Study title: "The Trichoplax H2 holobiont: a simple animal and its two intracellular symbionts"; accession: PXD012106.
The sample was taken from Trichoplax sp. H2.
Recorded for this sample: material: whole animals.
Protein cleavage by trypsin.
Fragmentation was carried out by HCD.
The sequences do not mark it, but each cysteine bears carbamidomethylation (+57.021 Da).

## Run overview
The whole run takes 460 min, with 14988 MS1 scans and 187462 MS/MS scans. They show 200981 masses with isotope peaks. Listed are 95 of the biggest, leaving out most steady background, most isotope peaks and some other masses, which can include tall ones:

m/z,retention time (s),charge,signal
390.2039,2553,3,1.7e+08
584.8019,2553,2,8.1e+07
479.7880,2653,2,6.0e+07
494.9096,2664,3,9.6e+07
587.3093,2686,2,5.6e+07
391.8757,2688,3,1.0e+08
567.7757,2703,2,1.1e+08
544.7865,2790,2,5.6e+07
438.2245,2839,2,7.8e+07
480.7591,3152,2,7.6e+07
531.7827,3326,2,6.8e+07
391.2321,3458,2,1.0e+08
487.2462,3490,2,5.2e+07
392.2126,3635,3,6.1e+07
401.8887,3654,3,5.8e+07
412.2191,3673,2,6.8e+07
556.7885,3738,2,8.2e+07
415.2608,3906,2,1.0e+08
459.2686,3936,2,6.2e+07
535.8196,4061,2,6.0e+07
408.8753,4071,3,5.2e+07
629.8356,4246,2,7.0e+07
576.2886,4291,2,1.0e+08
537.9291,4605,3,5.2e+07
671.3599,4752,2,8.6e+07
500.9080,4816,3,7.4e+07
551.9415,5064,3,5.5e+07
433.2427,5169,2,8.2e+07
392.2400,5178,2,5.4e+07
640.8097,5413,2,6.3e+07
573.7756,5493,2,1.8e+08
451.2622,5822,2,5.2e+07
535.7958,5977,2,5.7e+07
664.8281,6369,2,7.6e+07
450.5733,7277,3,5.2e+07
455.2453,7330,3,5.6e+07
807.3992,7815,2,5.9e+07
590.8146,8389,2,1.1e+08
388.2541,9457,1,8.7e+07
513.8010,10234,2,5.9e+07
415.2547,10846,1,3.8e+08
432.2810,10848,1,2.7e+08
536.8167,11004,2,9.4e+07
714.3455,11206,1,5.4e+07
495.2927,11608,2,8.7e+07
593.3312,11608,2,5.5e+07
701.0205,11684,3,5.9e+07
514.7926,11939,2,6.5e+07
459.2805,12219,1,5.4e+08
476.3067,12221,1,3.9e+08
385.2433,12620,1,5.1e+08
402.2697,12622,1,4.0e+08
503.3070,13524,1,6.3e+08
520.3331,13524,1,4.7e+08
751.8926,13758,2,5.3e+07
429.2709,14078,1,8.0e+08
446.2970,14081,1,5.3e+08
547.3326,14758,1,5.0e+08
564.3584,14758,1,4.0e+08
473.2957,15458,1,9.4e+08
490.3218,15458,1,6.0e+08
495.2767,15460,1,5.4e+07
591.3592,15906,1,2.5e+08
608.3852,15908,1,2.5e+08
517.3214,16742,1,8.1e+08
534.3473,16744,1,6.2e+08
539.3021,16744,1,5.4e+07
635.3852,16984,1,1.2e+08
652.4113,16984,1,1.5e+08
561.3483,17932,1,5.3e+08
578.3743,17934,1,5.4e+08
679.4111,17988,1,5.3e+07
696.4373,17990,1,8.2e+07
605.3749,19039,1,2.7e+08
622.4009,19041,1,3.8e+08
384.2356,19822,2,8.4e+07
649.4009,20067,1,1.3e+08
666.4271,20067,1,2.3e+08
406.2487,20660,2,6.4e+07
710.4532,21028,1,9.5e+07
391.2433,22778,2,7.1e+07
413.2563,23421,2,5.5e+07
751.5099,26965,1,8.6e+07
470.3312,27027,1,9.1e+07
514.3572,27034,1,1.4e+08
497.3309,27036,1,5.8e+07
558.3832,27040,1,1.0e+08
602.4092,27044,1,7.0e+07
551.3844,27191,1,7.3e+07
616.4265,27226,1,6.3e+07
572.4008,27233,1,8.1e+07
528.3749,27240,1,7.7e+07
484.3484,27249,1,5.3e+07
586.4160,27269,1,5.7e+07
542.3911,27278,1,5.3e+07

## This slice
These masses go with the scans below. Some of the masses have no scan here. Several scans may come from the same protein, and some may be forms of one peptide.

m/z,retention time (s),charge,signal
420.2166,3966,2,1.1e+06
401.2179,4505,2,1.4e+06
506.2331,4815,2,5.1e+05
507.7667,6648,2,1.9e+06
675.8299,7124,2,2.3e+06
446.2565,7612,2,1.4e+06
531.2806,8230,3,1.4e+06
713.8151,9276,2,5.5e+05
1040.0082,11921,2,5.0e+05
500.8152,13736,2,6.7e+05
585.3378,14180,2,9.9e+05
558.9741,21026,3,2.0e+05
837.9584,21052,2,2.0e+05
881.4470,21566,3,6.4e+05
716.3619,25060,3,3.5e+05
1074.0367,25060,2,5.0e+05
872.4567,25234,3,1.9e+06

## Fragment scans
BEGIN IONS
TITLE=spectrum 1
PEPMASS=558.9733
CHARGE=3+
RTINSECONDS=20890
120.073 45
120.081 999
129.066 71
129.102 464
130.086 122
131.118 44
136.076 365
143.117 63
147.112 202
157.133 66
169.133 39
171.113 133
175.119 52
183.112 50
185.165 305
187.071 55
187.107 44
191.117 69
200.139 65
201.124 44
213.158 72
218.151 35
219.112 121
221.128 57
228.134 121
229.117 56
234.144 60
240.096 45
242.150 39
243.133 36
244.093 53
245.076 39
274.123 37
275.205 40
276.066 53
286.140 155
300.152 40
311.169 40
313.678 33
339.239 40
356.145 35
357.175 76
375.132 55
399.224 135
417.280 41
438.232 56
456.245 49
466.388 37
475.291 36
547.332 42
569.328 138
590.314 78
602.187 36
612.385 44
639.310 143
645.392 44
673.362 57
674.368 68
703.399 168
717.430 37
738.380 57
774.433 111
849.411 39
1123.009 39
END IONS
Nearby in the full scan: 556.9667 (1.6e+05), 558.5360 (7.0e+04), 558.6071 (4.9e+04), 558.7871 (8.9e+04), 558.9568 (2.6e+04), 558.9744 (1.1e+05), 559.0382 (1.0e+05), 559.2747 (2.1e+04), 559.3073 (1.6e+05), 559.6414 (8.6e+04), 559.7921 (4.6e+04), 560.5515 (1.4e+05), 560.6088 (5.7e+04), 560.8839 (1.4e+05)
Assigned peaks: 120.081 [imm(F)] | 129.102 [y_1-H2O] | 130.086 [y_1-NH3] | 147.112 [y_1] | 185.165 [a_2] | 213.158 [b_2] | 234.144 [y_2] | 286.140 [internal GEV] | 357.175 [internal EVQ] | 399.224 [b_4] | 475.291 [y_4] | 590.314 [y_5] | 703.399 [y_6] | 774.433 [y_7]
Match: VLGEVQQFALDQLSK
Certainty: firm, 99%
Alternative assignments: none
Source protein: Stereocilin LRR domain-containing protein (TRIADDRAFT_63672, B3RPN8, Trichoplax adhaerens)

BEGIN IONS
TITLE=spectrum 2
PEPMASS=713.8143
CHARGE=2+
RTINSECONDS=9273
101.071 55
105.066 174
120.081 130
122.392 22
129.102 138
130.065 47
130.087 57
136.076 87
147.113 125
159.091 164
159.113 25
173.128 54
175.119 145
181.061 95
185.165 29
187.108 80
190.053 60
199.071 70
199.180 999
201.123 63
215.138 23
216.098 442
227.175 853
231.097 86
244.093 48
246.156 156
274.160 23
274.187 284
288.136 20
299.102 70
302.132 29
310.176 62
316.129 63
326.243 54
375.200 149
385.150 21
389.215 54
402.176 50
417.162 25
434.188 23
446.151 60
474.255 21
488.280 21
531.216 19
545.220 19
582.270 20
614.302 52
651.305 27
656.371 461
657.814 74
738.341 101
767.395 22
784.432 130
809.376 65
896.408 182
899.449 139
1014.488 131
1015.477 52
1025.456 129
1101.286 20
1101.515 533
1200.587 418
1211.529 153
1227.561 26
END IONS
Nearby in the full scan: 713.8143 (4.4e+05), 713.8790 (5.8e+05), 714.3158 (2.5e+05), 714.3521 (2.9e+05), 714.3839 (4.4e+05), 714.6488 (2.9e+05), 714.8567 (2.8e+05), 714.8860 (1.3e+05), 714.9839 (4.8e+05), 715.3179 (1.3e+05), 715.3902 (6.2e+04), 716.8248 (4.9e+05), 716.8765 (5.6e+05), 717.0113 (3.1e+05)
Assigned peaks: 101.071 [imm(Q)] | 120.081 [imm(F)] | 159.091 [imm(W)] | 175.119 [y_1] | 199.071 [b_2-NH3] | 216.098 [b_2] | 274.187 [y_2] | 385.150 [b_3-NH3] | 389.215 [y_3] | 402.176 [b_3] | 531.216 [b_4] | 651.305 [y_5] | 738.341 [y_6] | 809.376 [y_7] | 896.408 [y_8] | 1025.456 [y_9] | 1211.529 [y_10]
Match: SQWESASFDDVR
Certainty: firm, 99%
Alternative assignments: none
Source protein: glutamate carboxypeptidase II (TRIADDRAFT_32203, B3SAH3, Trichoplax adhaerens)
Probable co-eluting peptide: LIVSDDQPAIEAR, 2+, precursor 713.88. Ions: 227.175 [b_2] | 246.156 [y_2] | 326.243 [b_3] | 375.200 [y_3] | 488.280 [y_4] | 656.371 [y_6] | 784.432 [y_7] | 1014.488 [y_9] | 1101.515 [y_10] | 1200.587 [y_11]

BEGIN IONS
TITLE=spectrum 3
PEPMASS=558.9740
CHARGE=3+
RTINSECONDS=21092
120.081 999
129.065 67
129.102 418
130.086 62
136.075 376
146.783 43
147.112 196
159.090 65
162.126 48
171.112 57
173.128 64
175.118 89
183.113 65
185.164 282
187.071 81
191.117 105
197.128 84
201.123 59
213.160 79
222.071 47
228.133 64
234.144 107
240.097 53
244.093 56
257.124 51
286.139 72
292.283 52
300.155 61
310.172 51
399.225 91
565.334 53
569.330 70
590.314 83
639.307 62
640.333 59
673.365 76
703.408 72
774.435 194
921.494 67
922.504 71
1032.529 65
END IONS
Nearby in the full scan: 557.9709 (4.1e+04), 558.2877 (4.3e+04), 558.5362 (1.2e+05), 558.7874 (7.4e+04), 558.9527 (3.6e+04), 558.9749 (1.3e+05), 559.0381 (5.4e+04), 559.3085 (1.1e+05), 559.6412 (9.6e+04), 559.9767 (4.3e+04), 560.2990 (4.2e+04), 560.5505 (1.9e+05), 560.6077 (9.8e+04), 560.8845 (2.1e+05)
The same precursor as scan 1, but 3 min later. Shared peaks include scan 1's b_2, b_4, y_1, y_2, y_5, y_6 and y_7.
Assigned peaks: 120.081 [imm(F)] | 129.102 [y_1-H2O] | 130.086 [y_1-NH3] | 147.112 [y_1] | 171.112 [internal LG] | 173.128 [internal LS-CO] | 183.113 [internal LS-H2O] | 185.164 [a_2] | 187.071 [internal GE] | 201.123 [internal LS] | 213.160 [b_2] | 228.133 [internal VQ] | 234.144 [y_2] | 244.093 [internal DQ] | 257.124 [internal QQ] | 286.139 [internal GEV] | 300.155 [internal LGE] | 399.225 [b_4] | 590.314 [y_5] | 703.408 [y_6] | 774.435 [y_7] | 921.494 [y_8] | 922.504 [y_8 isotope] | 1032.529 [y_9-NH3]
Match: VLGEVQQFALDQLSK
Certainty: firm, 99%
Alternative assignments: none
Source protein: Stereocilin LRR domain-containing protein (TRIADDRAFT_63672, B3RPN8, Trichoplax adhaerens)

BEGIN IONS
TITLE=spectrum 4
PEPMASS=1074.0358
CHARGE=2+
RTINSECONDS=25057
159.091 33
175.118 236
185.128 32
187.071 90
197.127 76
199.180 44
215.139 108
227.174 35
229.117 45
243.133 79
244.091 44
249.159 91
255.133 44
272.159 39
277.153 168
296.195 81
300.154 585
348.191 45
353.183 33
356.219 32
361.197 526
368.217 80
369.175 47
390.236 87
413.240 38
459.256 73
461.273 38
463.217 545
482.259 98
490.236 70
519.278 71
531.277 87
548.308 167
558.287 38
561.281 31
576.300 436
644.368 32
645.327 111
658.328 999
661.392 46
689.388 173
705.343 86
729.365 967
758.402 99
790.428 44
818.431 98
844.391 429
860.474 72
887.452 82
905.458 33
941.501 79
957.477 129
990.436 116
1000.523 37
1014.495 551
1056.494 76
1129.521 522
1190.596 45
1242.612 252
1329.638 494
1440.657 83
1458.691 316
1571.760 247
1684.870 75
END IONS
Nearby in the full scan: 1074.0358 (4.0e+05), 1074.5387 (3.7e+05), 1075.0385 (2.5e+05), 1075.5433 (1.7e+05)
Assigned peaks: 159.091 [imm(W)] | 175.118 [y_1] | 185.128 [internal AI] | 187.071 [b_2] | 199.180 [internal LL-CO] | 215.139 [internal LE-CO] | 227.174 [internal LL] | 229.117 [internal LD] | 243.133 [internal LE] | 249.159 [internal IY-CO] | 272.159 [a_3] | 277.153 [internal IY] | 300.154 [b_3] | 348.191 [internal AIY] | 356.219 [internal LLE] | 361.197 [y_2] | 369.175 [internal APAE] | 390.236 [internal IYL] | 461.273 [internal AIYL] | 463.217 [b_4] | 490.236 [y_3] | 519.278 [internal YLLE] | 548.308 [a_5] | 558.287 [b_5-H2O] | 561.281 [y_4] | 576.300 [b_5] | 658.328 [y_5] | 661.392 [a_6] | 689.388 [b_6] | 729.365 [y_6] | 790.428 [a_7] | 818.431 [b_7] | 844.391 [y_7] | 887.452 [b_8-H2O] | 905.458 [b_8] | 957.477 [y_8] | 1000.523 [b_9-H2O] | 1014.495 [y_9] | 1129.521 [y_10] | 1190.596 [b_11] | 1242.612 [y_11] | 1329.638 [y_12] | 1440.657 [y_13-H2O] | 1458.691 [y_13] | 1571.760 [y_14]
Match: DAIYLLESLDGLDAPAEWR
Certainty: firm, 99%
Alternative assignments: none
Source protein: glutamate carboxypeptidase II (TRIADDRAFT_32203, B3SAH3, Trichoplax adhaerens)

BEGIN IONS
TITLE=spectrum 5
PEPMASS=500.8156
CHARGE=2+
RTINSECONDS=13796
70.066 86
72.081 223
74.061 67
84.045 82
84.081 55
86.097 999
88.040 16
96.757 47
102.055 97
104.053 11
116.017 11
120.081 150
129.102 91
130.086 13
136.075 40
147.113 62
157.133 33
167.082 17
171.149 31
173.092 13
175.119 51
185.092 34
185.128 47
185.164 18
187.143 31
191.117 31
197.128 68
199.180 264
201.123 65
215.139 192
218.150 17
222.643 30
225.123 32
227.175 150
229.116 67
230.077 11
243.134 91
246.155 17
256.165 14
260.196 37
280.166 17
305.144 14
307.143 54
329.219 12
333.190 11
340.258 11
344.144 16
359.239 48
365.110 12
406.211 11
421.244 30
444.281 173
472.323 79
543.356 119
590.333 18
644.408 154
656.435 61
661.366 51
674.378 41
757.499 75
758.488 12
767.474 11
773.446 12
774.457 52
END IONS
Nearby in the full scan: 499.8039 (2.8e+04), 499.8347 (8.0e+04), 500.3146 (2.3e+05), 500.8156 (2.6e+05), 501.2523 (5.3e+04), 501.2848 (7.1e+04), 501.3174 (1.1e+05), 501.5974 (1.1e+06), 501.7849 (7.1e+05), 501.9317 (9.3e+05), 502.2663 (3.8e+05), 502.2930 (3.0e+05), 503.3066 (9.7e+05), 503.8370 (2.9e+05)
Assigned peaks: 72.081 [imm(V)] | 84.081 [imm(K-NH3)] | 86.097 [imm(L/I)] | 129.102 [y_1-H2O] | 130.086 [y_1-NH3] | 147.113 [y_1] | 157.133 [internal LA-CO] | 185.128 [internal LA] | 199.180 [a_2] | 227.175 [b_2] | 256.165 [internal LAA] | 307.143 [y_2] | 340.258 [b_3] | 406.211 [y_3] | 590.333 [y_5] | 661.366 [y_6] | 774.457 [y_7]
Match: LLLAALVCK
Certainty: firm, 99%
Alternative assignments: none
Source protein: Stereocilin LRR domain-containing protein (TRIADDRAFT_63672, B3RPN8, Trichoplax adhaerens)
Probable co-eluting peptide: ELITAILAR, 2+, precursor 500.31. Ions: 175.119 [y_1] | 243.134 [b_2] | 246.155 [y_2] | 359.239 [y_3] | 472.323 [y_4] | 543.356 [y_5] | 644.408 [y_6]

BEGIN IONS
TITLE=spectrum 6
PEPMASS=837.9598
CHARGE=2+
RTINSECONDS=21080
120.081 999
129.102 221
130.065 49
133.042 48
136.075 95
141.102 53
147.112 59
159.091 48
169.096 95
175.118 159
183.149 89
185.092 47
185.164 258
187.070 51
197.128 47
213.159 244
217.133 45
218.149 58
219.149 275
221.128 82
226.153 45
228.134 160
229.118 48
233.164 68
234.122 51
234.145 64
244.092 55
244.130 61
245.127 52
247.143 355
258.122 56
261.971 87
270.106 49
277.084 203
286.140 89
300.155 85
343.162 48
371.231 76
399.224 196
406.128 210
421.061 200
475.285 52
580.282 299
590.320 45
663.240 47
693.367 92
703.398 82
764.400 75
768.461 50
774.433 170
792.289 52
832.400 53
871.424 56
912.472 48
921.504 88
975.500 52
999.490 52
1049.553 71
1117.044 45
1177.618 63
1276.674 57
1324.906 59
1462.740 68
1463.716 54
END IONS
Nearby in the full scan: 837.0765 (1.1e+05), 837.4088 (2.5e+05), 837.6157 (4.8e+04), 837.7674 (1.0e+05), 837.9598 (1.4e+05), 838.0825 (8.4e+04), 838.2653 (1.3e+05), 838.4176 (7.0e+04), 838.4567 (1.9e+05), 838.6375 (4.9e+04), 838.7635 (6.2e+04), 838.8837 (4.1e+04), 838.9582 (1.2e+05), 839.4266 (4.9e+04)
Same neutral mass as scan 3, at another charge and at about the same time. Shared peaks include that scan's b_2, b_4, y_1, y_2, y_5, y_6, y_7 and y_8.
Assigned peaks: 120.081 [imm(F)] | 129.102 [y_1-H2O] | 147.112 [y_1] | 185.164 [a_2] | 213.159 [b_2] | 234.145 [y_2] | 286.140 [internal GEV] | 300.155 [internal LGE] | 399.224 [b_4] | 475.285 [y_4] | 590.320 [y_5] | 703.398 [y_6] | 774.433 [y_7] | 921.504 [y_8] | 1049.553 [y_9] | 1177.618 [y_10] | 1276.674 [y_11] | 1462.740 [y_13]
Match: VLGEVQQFALDQLSK
Certainty: firm, 99%
Alternative assignments: none
Source protein: Stereocilin LRR domain-containing protein (TRIADDRAFT_63672, B3RPN8, Trichoplax adhaerens)

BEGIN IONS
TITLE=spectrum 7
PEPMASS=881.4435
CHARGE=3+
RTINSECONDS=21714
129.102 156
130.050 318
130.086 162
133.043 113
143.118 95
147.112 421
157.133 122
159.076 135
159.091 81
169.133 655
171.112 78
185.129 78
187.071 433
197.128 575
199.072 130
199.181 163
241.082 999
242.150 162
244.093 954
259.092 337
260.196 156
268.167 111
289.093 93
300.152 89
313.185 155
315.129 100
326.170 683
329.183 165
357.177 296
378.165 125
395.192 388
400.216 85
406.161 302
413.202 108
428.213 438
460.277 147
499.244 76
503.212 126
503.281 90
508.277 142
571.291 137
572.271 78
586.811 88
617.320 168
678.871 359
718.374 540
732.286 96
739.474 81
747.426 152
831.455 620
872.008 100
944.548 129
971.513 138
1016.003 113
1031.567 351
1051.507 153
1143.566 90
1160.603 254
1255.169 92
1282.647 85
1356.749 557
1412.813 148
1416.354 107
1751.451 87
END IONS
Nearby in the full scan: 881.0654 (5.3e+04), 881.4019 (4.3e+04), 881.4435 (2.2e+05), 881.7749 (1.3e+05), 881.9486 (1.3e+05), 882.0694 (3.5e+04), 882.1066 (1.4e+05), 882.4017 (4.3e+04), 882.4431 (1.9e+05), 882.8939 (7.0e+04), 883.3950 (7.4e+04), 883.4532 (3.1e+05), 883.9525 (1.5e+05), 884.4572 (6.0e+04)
Assigned peaks: 129.102 [y_1-H2O] | 130.086 [y_1-NH3] | 133.043 [imm(C(cam))] | 147.112 [y_1] | 159.076 [a_2] | 187.071 [b_2] | 242.150 [internal AGI] | 244.093 [b_3] | 260.196 [y_2] | 289.093 [internal AGC] | 313.185 [internal AGIA] | 315.129 [internal NAE] | 329.183 [a_4] | 357.177 [b_4] | 400.216 [a_5] | 428.213 [b_5] | 460.277 [y_4] | 747.426 [y_7] | 971.513 [y_9] | 1016.003 [y_19++] | 1051.507 [y_20++] | 1143.566 [y_22++] | 1282.647 [y_12-NH3]
Match: DAGIALAGCSNAELQSLSHSSIEAIK
Certainty: good, 90%
Alternative assignments: none
Source protein: Stereocilin LRR domain-containing protein (TRIADDRAFT_63672, B3RPN8, Trichoplax adhaerens)

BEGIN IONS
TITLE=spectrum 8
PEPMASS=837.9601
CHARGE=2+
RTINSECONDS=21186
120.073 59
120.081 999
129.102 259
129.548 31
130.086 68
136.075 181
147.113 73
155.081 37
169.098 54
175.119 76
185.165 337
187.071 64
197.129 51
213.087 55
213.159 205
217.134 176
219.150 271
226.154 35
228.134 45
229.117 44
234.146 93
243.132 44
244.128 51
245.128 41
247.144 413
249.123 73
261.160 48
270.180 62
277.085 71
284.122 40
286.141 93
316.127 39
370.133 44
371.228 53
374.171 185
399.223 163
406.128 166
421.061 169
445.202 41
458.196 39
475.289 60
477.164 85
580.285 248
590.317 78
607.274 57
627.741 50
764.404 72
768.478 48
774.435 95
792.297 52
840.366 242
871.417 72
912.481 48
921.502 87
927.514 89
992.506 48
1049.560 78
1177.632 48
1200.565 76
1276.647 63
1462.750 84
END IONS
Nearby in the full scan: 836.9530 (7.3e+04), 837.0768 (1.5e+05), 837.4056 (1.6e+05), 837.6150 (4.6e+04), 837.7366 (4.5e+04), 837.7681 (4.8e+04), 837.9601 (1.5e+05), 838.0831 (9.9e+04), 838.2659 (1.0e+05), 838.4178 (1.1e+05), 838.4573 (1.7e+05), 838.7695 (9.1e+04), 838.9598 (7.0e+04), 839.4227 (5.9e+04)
Same precursor as scan 6, but 2 min later. Recurring here: that scan's y_1, y_2, y_4, y_5, y_7, y_8, y_9 and y_13.
Assigned peaks: 120.081 [imm(F)] | 129.102 [y_1-H2O] | 130.086 [y_1-NH3] | 147.113 [y_1] | 185.165 [a_2] | 213.159 [b_2] | 234.146 [y_2] | 270.180 [b_3] | 286.141 [internal GEV] | 371.228 [a_4] | 399.223 [b_4] | 475.289 [y_4] | 590.317 [y_5] | 774.435 [y_7] | 921.502 [y_8] | 1049.560 [y_9] | 1462.750 [y_13]
Match: VLGEVQQFALDQLSK
Certainty: firm, 99%
Alternative assignments: none
Source protein: Stereocilin LRR domain-containing protein (TRIADDRAFT_63672, B3RPN8, Trichoplax adhaerens)

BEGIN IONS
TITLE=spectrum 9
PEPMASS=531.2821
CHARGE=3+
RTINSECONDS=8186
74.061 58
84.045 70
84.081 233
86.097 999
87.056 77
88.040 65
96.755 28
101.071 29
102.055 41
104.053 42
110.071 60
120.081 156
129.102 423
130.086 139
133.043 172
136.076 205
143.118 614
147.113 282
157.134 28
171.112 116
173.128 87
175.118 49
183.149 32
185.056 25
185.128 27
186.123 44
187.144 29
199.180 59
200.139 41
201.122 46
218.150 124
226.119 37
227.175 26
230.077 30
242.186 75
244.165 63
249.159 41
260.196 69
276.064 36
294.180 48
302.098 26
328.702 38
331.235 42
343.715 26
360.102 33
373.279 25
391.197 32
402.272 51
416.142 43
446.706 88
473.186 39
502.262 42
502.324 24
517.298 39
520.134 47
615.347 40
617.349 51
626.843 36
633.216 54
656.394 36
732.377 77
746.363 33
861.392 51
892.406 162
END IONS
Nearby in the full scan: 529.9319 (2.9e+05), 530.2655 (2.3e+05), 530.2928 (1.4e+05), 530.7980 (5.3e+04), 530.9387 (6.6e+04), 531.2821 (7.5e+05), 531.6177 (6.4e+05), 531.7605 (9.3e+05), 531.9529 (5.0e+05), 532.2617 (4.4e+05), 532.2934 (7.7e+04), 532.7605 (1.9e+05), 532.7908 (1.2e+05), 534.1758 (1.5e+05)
Assigned peaks: 74.061 [y_1++] | 84.081 [imm(K-NH3)] | 86.097 [imm(L/I)] | 87.056 [imm(N)] | 88.040 [imm(D)] | 129.102 [y_1-H2O] | 130.086 [y_1-NH3] | 136.076 [imm(Y)] | 147.113 [y_1] | 200.139 [y_2-H2O] | 201.122 [y_2-NH3] | 218.150 [y_2] | 242.186 [b_2] | 302.098 [internal DDA] | 331.235 [y_3] | 391.197 [internal LYN] | 402.272 [y_4] | 416.142 [internal NDDA] | 517.298 [y_5] | 615.347 [b_5-NH3] | 746.363 [y_7] | 861.392 [y_8]
Match: LKLYNVDNDDAIAK
Certainty: firm, 99%
Alternative assignments: none
Source protein: Stereocilin LRR domain-containing protein (TRIADDRAFT_63672, B3RPN8, Trichoplax adhaerens)
Probable co-eluting peptide: GLCDDELIK, 2+, precursor 531.76. Ions: 171.112 [b_2] | 260.196 [y_2] | 373.279 [y_3] | 502.324 [y_4] | 617.349 [y_5] | 732.377 [y_6] | 892.406 [y_7]

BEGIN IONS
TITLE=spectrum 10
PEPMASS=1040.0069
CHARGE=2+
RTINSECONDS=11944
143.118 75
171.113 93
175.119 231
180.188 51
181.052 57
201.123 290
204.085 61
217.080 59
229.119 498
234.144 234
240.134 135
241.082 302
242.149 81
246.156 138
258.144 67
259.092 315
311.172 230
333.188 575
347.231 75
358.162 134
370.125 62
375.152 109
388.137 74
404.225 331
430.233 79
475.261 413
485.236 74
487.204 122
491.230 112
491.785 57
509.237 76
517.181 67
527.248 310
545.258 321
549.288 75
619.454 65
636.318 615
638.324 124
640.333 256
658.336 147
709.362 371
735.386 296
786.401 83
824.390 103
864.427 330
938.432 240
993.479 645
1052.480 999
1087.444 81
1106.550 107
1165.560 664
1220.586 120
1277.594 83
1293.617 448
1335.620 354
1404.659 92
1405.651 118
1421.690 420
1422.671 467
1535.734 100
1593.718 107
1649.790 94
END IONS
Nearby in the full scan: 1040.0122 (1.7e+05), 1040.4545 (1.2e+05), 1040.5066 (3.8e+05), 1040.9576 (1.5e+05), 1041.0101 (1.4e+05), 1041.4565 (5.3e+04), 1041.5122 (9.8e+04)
Assigned peaks: 143.118 [a_2] | 171.113 [b_2] | 175.119 [y_1] | 201.123 [internal LS] | 217.080 [internal TD] | 229.119 [internal DI] | 240.134 [b_3-H2O] | 242.149 [internal IQ] | 246.156 [y_2] | 258.144 [b_3] | 311.172 [b_4-H2O] | 333.188 [y_3] | 375.152 [internal SATD] | 404.225 [y_4] | 430.233 [b_5] | 475.261 [y_5] | 485.236 [internal DIQQ] | 527.248 [b_6-H2O] | 545.258 [b_6] | 638.324 [y_6] | 640.333 [b_7-H2O] | 658.336 [b_7] | 709.362 [y_7] | 786.401 [b_8] | 824.390 [y_8] | 938.432 [y_9] | 1052.480 [y_10] | 1165.560 [y_11] | 1293.617 [y_12] | 1404.659 [y_13-NH3] | 1405.651 [y_13-NH3 isotope] | 1421.690 [y_13] | 1649.790 [y_15]
Match: GLSATDIQQINNDAYAASAR
Certainty: firm, 99%
Alternative assignments: none
Source protein: Stereocilin LRR domain-containing protein (TRIADDRAFT_63672, B3RPN8, Trichoplax adhaerens)

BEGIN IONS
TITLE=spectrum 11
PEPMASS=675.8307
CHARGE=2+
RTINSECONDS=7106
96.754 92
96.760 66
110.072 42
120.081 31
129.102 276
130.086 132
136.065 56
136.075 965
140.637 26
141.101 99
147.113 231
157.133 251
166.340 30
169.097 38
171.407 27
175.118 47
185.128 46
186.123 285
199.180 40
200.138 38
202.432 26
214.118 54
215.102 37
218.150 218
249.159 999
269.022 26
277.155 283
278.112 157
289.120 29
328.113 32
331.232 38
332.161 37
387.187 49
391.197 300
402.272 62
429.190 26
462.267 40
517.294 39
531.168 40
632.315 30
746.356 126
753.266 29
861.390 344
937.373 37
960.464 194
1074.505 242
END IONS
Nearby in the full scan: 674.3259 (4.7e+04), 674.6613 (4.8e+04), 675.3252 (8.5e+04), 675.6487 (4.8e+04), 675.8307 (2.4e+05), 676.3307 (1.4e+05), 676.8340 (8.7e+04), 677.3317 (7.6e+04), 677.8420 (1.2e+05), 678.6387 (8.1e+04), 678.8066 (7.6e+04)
Compared with scan 9, the neutral mass is about 241.18 Da lighter. The peaks in common include that scan's y_1, y_2, y_3, y_4, y_5, y_7 and y_8.
Assigned peaks: 129.102 [y_1-H2O] | 130.086 [y_1-NH3] | 136.075 [imm(Y)] | 147.113 [y_1] | 157.133 [internal AI-CO] | 185.128 [internal AI] | 186.123 [internal NV-CO] | 200.138 [y_2-H2O] | 214.118 [internal NV] | 215.102 [internal VD] | 218.150 [y_2] | 249.159 [a_2] | 277.155 [b_2] | 278.112 [internal YN] | 331.232 [y_3] | 391.197 [b_3] | 402.272 [y_4] | 517.294 [y_5] | 632.315 [y_6] | 746.356 [y_7] | 861.390 [y_8] | 960.464 [y_9] | 1074.505 [y_10]
Match: LYNVDNDDAIAK
Certainty: firm, 99%
Alternative assignments: none
Source protein: Stereocilin LRR domain-containing protein (TRIADDRAFT_63672, B3RPN8, Trichoplax adhaerens)

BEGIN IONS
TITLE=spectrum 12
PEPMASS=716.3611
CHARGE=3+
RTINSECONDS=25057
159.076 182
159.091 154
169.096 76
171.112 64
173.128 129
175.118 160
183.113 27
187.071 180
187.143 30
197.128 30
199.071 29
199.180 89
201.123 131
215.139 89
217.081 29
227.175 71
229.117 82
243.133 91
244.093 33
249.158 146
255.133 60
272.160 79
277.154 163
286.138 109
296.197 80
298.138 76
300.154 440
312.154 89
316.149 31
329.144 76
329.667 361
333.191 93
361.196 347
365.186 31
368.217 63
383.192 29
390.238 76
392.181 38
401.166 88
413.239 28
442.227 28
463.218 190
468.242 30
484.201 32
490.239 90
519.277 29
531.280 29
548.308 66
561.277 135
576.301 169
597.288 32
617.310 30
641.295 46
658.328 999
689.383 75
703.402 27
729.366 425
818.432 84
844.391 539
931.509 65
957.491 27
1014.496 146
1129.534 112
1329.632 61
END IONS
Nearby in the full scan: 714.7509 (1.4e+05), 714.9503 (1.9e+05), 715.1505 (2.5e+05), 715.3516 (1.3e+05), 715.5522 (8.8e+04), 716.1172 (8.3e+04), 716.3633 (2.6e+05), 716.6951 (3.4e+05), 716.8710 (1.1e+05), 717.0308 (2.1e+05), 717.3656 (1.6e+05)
Same neutral mass as scan 4, in a different charge state and at about the same time. Shared peaks include scan 4's y_2, y_3, y_4, y_5, y_6, y_7, y_9 and y_12.
Assigned peaks: 159.076 [a_2] | 159.091 [imm(W)] | 169.096 [internal AP] | 171.112 [internal GL] | 173.128 [internal SL-CO] | 175.118 [y_1] | 183.113 [internal SL-H2O] | 187.071 [b_2] | 199.071 [internal ES-H2O] | 199.180 [internal LL-CO] | 201.123 [internal SL] | 215.139 [internal LE-CO] | 217.081 [internal ES] | 227.175 [internal LL] | 229.117 [internal LD] | 243.133 [internal LE] | 249.158 [internal IY-CO] | 272.160 [a_3] | 277.154 [internal IY] | 286.138 [internal LDG] | 298.138 [internal PAE] | 300.154 [b_3] | 316.149 [internal SLD] | 329.667 [y_5++] | 361.196 [y_2] | 365.186 [y_6++] | 390.238 [internal IYL] | 401.166 [internal DGLD] | 463.218 [b_4] | 490.239 [y_3] | 519.277 [internal YLLE] | 548.308 [a_5] | 561.277 [y_4] | 576.301 [b_5] | 658.328 [y_5] | 689.383 [b_6] | 729.366 [y_6] | 818.432 [b_7] | 844.391 [y_7] | 1014.496 [y_9] | 1329.632 [y_12]
Match: DAIYLLESLDGLDAPAEWR
Certainty: firm, 99%
Alternative assignments: none
Source protein: glutamate carboxypeptidase II (TRIADDRAFT_32203, B3SAH3, Trichoplax adhaerens)

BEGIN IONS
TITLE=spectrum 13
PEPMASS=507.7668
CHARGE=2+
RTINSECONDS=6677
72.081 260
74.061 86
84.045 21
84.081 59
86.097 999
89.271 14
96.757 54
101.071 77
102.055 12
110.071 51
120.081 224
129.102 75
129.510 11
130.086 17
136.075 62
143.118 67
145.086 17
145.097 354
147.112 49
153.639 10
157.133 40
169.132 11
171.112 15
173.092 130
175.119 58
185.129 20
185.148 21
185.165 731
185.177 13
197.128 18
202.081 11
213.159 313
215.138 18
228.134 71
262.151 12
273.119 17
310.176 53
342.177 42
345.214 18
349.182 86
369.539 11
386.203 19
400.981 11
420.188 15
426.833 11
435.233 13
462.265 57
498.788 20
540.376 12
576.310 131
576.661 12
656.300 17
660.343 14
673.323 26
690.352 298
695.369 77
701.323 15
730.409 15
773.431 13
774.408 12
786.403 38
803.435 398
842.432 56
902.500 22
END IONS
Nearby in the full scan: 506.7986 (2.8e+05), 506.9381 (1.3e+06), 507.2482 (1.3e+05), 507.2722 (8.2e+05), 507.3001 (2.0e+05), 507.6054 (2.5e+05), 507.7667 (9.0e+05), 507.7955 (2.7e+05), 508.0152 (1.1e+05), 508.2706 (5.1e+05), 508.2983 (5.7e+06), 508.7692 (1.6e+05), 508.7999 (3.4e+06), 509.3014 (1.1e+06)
Assigned peaks: 74.061 [a_1] | 84.081 [imm(K-NH3)] | 86.097 [imm(L/I)] | 120.081 [imm(F)] | 129.102 [y_1-H2O] | 130.086 [y_1-NH3] | 136.075 [imm(Y)] | 145.097 [a_2] | 147.112 [y_1] | 173.092 [b_2] | 273.119 [internal SNA] | 310.176 [y_2] | 386.203 [internal SNAL] | 420.188 [internal AFSN] | 695.369 [y_6] | 842.432 [y_7]
Match: TAFSNALYK
Certainty: good, 95%
Alternative assignments: none
Source protein: Stereocilin LRR domain-containing protein (TRIADDRAFT_63672, B3RPN8, Trichoplax adhaerens)
Probable co-eluting peptide: LVINNLSSR, 2+, precursor 508.30. Ions: 175.119 [y_1] | 213.159 [b_2] | 262.151 [y_2] | 349.182 [y_3] | 462.265 [y_4] | 576.310 [y_5] | 690.352 [y_6] | 803.435 [y_7] | 902.500 [y_8]

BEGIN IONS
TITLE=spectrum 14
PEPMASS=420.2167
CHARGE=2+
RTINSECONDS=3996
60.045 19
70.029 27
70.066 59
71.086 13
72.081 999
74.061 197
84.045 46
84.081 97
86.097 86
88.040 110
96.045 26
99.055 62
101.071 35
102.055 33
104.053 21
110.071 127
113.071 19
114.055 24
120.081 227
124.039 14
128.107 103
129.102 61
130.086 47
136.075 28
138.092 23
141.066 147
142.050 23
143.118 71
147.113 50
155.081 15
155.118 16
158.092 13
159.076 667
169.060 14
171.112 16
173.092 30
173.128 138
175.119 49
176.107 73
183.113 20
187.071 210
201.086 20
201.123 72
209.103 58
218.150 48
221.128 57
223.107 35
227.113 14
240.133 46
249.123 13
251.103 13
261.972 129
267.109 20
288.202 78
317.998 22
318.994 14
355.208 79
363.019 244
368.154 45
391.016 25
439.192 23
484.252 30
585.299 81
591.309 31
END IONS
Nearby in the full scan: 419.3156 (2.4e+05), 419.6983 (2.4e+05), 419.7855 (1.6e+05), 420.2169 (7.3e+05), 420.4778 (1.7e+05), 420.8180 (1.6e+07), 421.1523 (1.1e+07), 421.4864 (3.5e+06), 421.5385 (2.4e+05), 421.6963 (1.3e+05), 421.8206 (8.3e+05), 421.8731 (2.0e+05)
Assigned peaks: 60.045 [imm(S)] | 74.061 [imm(T)] | 86.097 [imm(L/I)] | 88.040 [imm(D)] | 120.081 [imm(F)] | 158.092 [y_1-NH3] | 175.119 [y_1] | 221.128 [a_2] | 249.123 [b_2] | 288.202 [y_2] | 591.309 [y_5]
Match: FTSTDLR
Certainty: good, 85%
Alternative assignments: something else - speculative, 15%
Source protein: Stereocilin LRR domain-containing protein (TRIADDRAFT_63672, B3RPN8, Trichoplax adhaerens)

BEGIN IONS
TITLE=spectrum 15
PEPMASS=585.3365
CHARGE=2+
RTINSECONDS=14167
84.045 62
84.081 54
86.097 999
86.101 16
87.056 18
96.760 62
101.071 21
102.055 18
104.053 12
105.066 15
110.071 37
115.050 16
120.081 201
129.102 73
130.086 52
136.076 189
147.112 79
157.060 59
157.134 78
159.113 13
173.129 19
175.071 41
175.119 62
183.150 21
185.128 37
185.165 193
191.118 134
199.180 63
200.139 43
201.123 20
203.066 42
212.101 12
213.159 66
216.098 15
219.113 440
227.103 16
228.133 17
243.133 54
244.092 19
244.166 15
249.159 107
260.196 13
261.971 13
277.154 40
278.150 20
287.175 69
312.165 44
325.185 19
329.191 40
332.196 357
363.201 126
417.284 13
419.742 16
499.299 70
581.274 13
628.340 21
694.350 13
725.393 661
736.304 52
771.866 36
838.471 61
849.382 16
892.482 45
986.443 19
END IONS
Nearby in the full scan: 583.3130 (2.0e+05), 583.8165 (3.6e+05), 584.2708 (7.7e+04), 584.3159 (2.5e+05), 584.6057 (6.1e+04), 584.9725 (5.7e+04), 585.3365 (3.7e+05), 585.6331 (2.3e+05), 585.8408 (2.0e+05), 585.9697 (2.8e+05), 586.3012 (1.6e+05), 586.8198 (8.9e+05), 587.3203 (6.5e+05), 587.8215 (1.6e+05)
Assigned peaks: 84.045 [imm(E-H2O)] | 86.097 [imm(L/I)] | 102.055 [imm(E)] | 120.081 [imm(F)] | 175.119 [y_1] | 191.118 [a_2] | 219.113 [b_2] | 227.103 [internal PE] | 312.165 [y_3-NH3] | 325.185 [internal GLPG] | 329.191 [y_3] | 332.196 [b_3] | 363.201 [y_7++] | 419.742 [y_8++] | 499.299 [y_5] | 628.340 [y_6] | 725.393 [y_7] | 838.471 [y_8]
Match: AFIIPEGLPGR
Certainty: firm, 99%
Alternative assignments: none
Source protein: glutamate carboxypeptidase II (TRIADDRAFT_32203, B3SAH3, Trichoplax adhaerens)

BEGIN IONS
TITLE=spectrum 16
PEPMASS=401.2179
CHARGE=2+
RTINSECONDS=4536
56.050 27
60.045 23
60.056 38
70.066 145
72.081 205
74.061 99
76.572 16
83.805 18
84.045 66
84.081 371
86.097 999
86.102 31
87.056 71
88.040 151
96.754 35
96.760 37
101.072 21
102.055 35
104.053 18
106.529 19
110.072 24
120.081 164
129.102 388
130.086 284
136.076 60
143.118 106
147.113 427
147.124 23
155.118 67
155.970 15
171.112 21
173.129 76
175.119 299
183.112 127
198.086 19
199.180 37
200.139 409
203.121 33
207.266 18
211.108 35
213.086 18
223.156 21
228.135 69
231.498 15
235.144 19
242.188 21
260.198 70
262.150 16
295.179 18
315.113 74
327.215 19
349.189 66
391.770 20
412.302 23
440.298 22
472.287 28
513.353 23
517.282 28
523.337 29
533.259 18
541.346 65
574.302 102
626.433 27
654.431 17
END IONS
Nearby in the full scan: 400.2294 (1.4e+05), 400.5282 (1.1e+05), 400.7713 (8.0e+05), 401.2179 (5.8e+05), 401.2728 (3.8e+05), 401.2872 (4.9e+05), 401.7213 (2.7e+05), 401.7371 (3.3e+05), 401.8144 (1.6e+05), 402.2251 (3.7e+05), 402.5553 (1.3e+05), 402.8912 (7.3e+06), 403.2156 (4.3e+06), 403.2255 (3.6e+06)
Assigned peaks: 70.066 [imm(P)] | 84.081 [imm(K-NH3)] | 86.097 [imm(L/I)] | 87.056 [a_1] | 129.102 [y_1-H2O] | 130.086 [y_1-NH3] | 143.118 [internal LG-CO] | 147.113 [y_1] | 171.112 [internal LG] | 200.139 [a_2] | 211.108 [b_2-NH3] | 228.135 [b_2] | 242.188 [y_2-H2O] | 260.198 [y_2] | 315.113 [internal GPC] | 517.282 [y_4] | 574.302 [y_5]
Match: NLGPCLK
Certainty: speculative, 25%
Alternative assignments: something else - fair, 75%
Source protein: Stereocilin LRR domain-containing protein (TRIADDRAFT_63672, B3RPN8, Trichoplax adhaerens), if the peptide is right

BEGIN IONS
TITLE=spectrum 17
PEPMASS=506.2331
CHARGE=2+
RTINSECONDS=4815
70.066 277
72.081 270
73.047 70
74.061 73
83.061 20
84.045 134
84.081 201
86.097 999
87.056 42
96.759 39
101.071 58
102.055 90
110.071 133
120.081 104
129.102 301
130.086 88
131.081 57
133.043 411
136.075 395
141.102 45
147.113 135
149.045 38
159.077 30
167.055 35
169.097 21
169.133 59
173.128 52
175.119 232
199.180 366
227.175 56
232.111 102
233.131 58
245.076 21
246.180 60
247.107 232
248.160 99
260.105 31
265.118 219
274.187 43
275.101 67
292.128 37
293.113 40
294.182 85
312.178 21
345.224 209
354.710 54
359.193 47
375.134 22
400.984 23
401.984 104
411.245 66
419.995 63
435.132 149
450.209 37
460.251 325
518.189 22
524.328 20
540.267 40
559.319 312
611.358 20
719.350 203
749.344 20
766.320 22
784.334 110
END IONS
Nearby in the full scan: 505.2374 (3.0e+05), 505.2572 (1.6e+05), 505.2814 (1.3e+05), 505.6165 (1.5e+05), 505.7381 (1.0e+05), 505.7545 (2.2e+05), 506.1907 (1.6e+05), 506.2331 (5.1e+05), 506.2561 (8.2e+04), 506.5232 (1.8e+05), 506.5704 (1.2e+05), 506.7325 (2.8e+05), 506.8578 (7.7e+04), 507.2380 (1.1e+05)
Assigned peaks: 72.081 [imm(V)] | 84.045 [imm(E-H2O)] | 102.055 [a_1] | 133.043 [imm(C(cam))] | 136.075 [imm(Y)] | 175.119 [y_1] | 265.118 [a_2] | 274.187 [y_2] | 275.101 [b_2-H2O] | 293.113 [b_2] | 345.224 [y_3] | 375.134 [internal CVD] | 435.132 [b_3-H2O] | 460.251 [y_4] | 559.319 [y_5] | 719.350 [y_6]
Match: EYCVDAVR
Certainty: firm, 99%
Alternative assignments: none
Source protein: Stereocilin LRR domain-containing protein (TRIADDRAFT_63672, B3RPN8, Trichoplax adhaerens)

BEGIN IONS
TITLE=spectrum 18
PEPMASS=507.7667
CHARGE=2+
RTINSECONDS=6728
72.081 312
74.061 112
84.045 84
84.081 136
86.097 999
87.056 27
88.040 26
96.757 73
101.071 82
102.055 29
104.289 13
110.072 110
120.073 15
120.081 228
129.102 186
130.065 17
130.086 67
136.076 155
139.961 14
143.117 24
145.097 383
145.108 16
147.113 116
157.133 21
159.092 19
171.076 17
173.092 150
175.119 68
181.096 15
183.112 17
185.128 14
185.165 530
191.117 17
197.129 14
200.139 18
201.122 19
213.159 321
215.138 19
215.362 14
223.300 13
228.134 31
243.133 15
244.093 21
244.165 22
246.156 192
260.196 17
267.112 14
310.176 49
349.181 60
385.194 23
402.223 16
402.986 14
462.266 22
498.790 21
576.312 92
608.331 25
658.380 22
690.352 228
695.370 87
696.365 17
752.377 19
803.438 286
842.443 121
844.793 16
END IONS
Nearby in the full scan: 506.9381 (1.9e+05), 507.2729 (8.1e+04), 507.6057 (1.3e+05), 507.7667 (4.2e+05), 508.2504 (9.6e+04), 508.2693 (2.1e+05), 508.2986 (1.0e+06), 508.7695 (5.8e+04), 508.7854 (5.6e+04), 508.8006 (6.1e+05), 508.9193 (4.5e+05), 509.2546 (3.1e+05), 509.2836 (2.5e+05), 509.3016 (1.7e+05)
Same precursor as scan 13. The peaks in common include that scan's b_2, y_1, y_2, y_6 and y_7.
Assigned peaks: 74.061 [a_1] | 84.081 [imm(K-NH3)] | 86.097 [imm(L/I)] | 87.056 [imm(N)] | 120.081 [imm(F)] | 129.102 [y_1-H2O] | 130.086 [y_1-NH3] | 136.076 [imm(Y)] | 145.097 [a_2] | 147.113 [y_1] | 157.133 [internal AL-CO] | 173.092 [b_2] | 185.128 [internal AL] | 310.176 [y_2] | 695.370 [y_6] | 842.443 [y_7]
Match: TAFSNALYK
Certainty: firm, 99%
Alternative assignments: none
Source protein: Stereocilin LRR domain-containing protein (TRIADDRAFT_63672, B3RPN8, Trichoplax adhaerens)
Probable co-eluting peptide: LVINNLSSR, 2+, precursor 508.30. Ions: 175.119 [y_1] | 213.159 [b_2] | 349.181 [y_3] | 462.266 [y_4] | 576.312 [y_5] | 690.352 [y_6] | 803.438 [y_7]

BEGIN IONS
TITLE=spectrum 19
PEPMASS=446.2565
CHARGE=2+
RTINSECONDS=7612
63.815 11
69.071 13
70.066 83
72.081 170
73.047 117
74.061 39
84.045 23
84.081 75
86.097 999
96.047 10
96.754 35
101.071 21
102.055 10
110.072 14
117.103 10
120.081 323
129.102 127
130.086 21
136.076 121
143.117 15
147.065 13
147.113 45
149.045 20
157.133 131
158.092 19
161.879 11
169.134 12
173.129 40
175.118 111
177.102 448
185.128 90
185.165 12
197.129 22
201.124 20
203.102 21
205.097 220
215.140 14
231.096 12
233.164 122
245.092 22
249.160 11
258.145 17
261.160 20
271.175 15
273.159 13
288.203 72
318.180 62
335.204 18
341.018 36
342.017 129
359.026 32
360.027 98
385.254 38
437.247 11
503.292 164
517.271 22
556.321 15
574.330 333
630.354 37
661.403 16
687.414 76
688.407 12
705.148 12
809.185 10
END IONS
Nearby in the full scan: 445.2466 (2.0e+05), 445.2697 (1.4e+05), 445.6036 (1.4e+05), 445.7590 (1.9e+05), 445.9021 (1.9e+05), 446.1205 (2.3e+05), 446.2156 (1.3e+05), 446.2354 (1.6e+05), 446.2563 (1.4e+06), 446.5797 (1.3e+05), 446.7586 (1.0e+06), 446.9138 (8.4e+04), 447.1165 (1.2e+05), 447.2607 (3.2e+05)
Assigned peaks: 84.045 [imm(Q-NH3)] | 86.097 [imm(L/I)] | 101.071 [imm(Q)] | 120.081 [imm(F)] | 157.133 [internal LA-CO] | 158.092 [y_1-NH3] | 175.118 [y_1] | 177.102 [a_2] | 185.128 [internal LA] | 205.097 [b_2] | 233.164 [internal FL-CO] | 261.160 [internal FL] | 271.175 [y_2-NH3] | 288.203 [y_2] | 318.180 [b_3] | 335.204 [y_6-H2O++] | 437.247 [p-H2O++] | 503.292 [y_4] | 556.321 [y_5-H2O] | 574.330 [y_5] | 687.414 [y_6]
Match: GFLASQLR
Certainty: firm, 98%
Alternative assignments: none
Source protein: Stereocilin LRR domain-containing protein (TRIADDRAFT_63672, B3RPN8, Trichoplax adhaerens)

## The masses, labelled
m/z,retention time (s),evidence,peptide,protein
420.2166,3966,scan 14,FTSTDLR,Stereocilin LRR domain-containing protein (B3RPN8)
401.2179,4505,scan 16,NLGPCLK (only a guess),"Stereocilin LRR domain-containing protein (B3RPN8), if the peptide is right"
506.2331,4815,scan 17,EYCVDAVR,Stereocilin LRR domain-containing protein (B3RPN8)
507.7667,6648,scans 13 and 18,TAFSNALYK,Stereocilin LRR domain-containing protein (B3RPN8)
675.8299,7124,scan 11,LYNVDNDDAIAK,Stereocilin LRR domain-containing protein (B3RPN8)
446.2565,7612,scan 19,GFLASQLR,Stereocilin LRR domain-containing protein (B3RPN8)
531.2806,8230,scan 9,LKLYNVDNDDAIAK,Stereocilin LRR domain-containing protein (B3RPN8)
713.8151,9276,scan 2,SQWESASFDDVR,glutamate carboxypeptidase II (B3SAH3)
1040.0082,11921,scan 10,GLSATDIQQINNDAYAASAR,Stereocilin LRR domain-containing protein (B3RPN8)
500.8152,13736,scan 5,LLLAALVCK,Stereocilin LRR domain-containing protein (B3RPN8)
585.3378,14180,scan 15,AFIIPEGLPGR,glutamate carboxypeptidase II (B3SAH3)
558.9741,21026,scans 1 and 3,VLGEVQQFALDQLSK,Stereocilin LRR domain-containing protein (B3RPN8)
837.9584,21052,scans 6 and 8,VLGEVQQFALDQLSK,Stereocilin LRR domain-containing protein (B3RPN8)
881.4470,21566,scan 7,DAGIALAGCSNAELQSLSHSSIEAIK,Stereocilin LRR domain-containing protein (B3RPN8)
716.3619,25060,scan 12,DAIYLLESLDGLDAPAEWR,glutamate carboxypeptidase II (B3SAH3)
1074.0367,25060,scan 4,DAIYLLESLDGLDAPAEWR,glutamate carboxypeptidase II (B3SAH3)
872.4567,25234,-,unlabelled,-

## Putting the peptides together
- Scans 1, 3, 5, 6, 7, 8, 9, 10, 11, 13, 14, 17, 18 and 19: 10 peptides of Stereocilin LRR domain-containing protein (TRIADDRAFT_63672, B3RPN8, Trichoplax adhaerens). These scans cover residues 654-661, 680-688, 722-730, 751-771, 779-786, 985-1019 and 1042-1067 of its 1167 residues. Scan 16 may belong here too.
- Scans 2, 4, 12 and 15: 3 peptides of glutamate carboxypeptidase II (TRIADDRAFT_32203, B3SAH3, Trichoplax adhaerens). These scans cover residues 26-37, 226-244 and 592-602 of its 663 residues.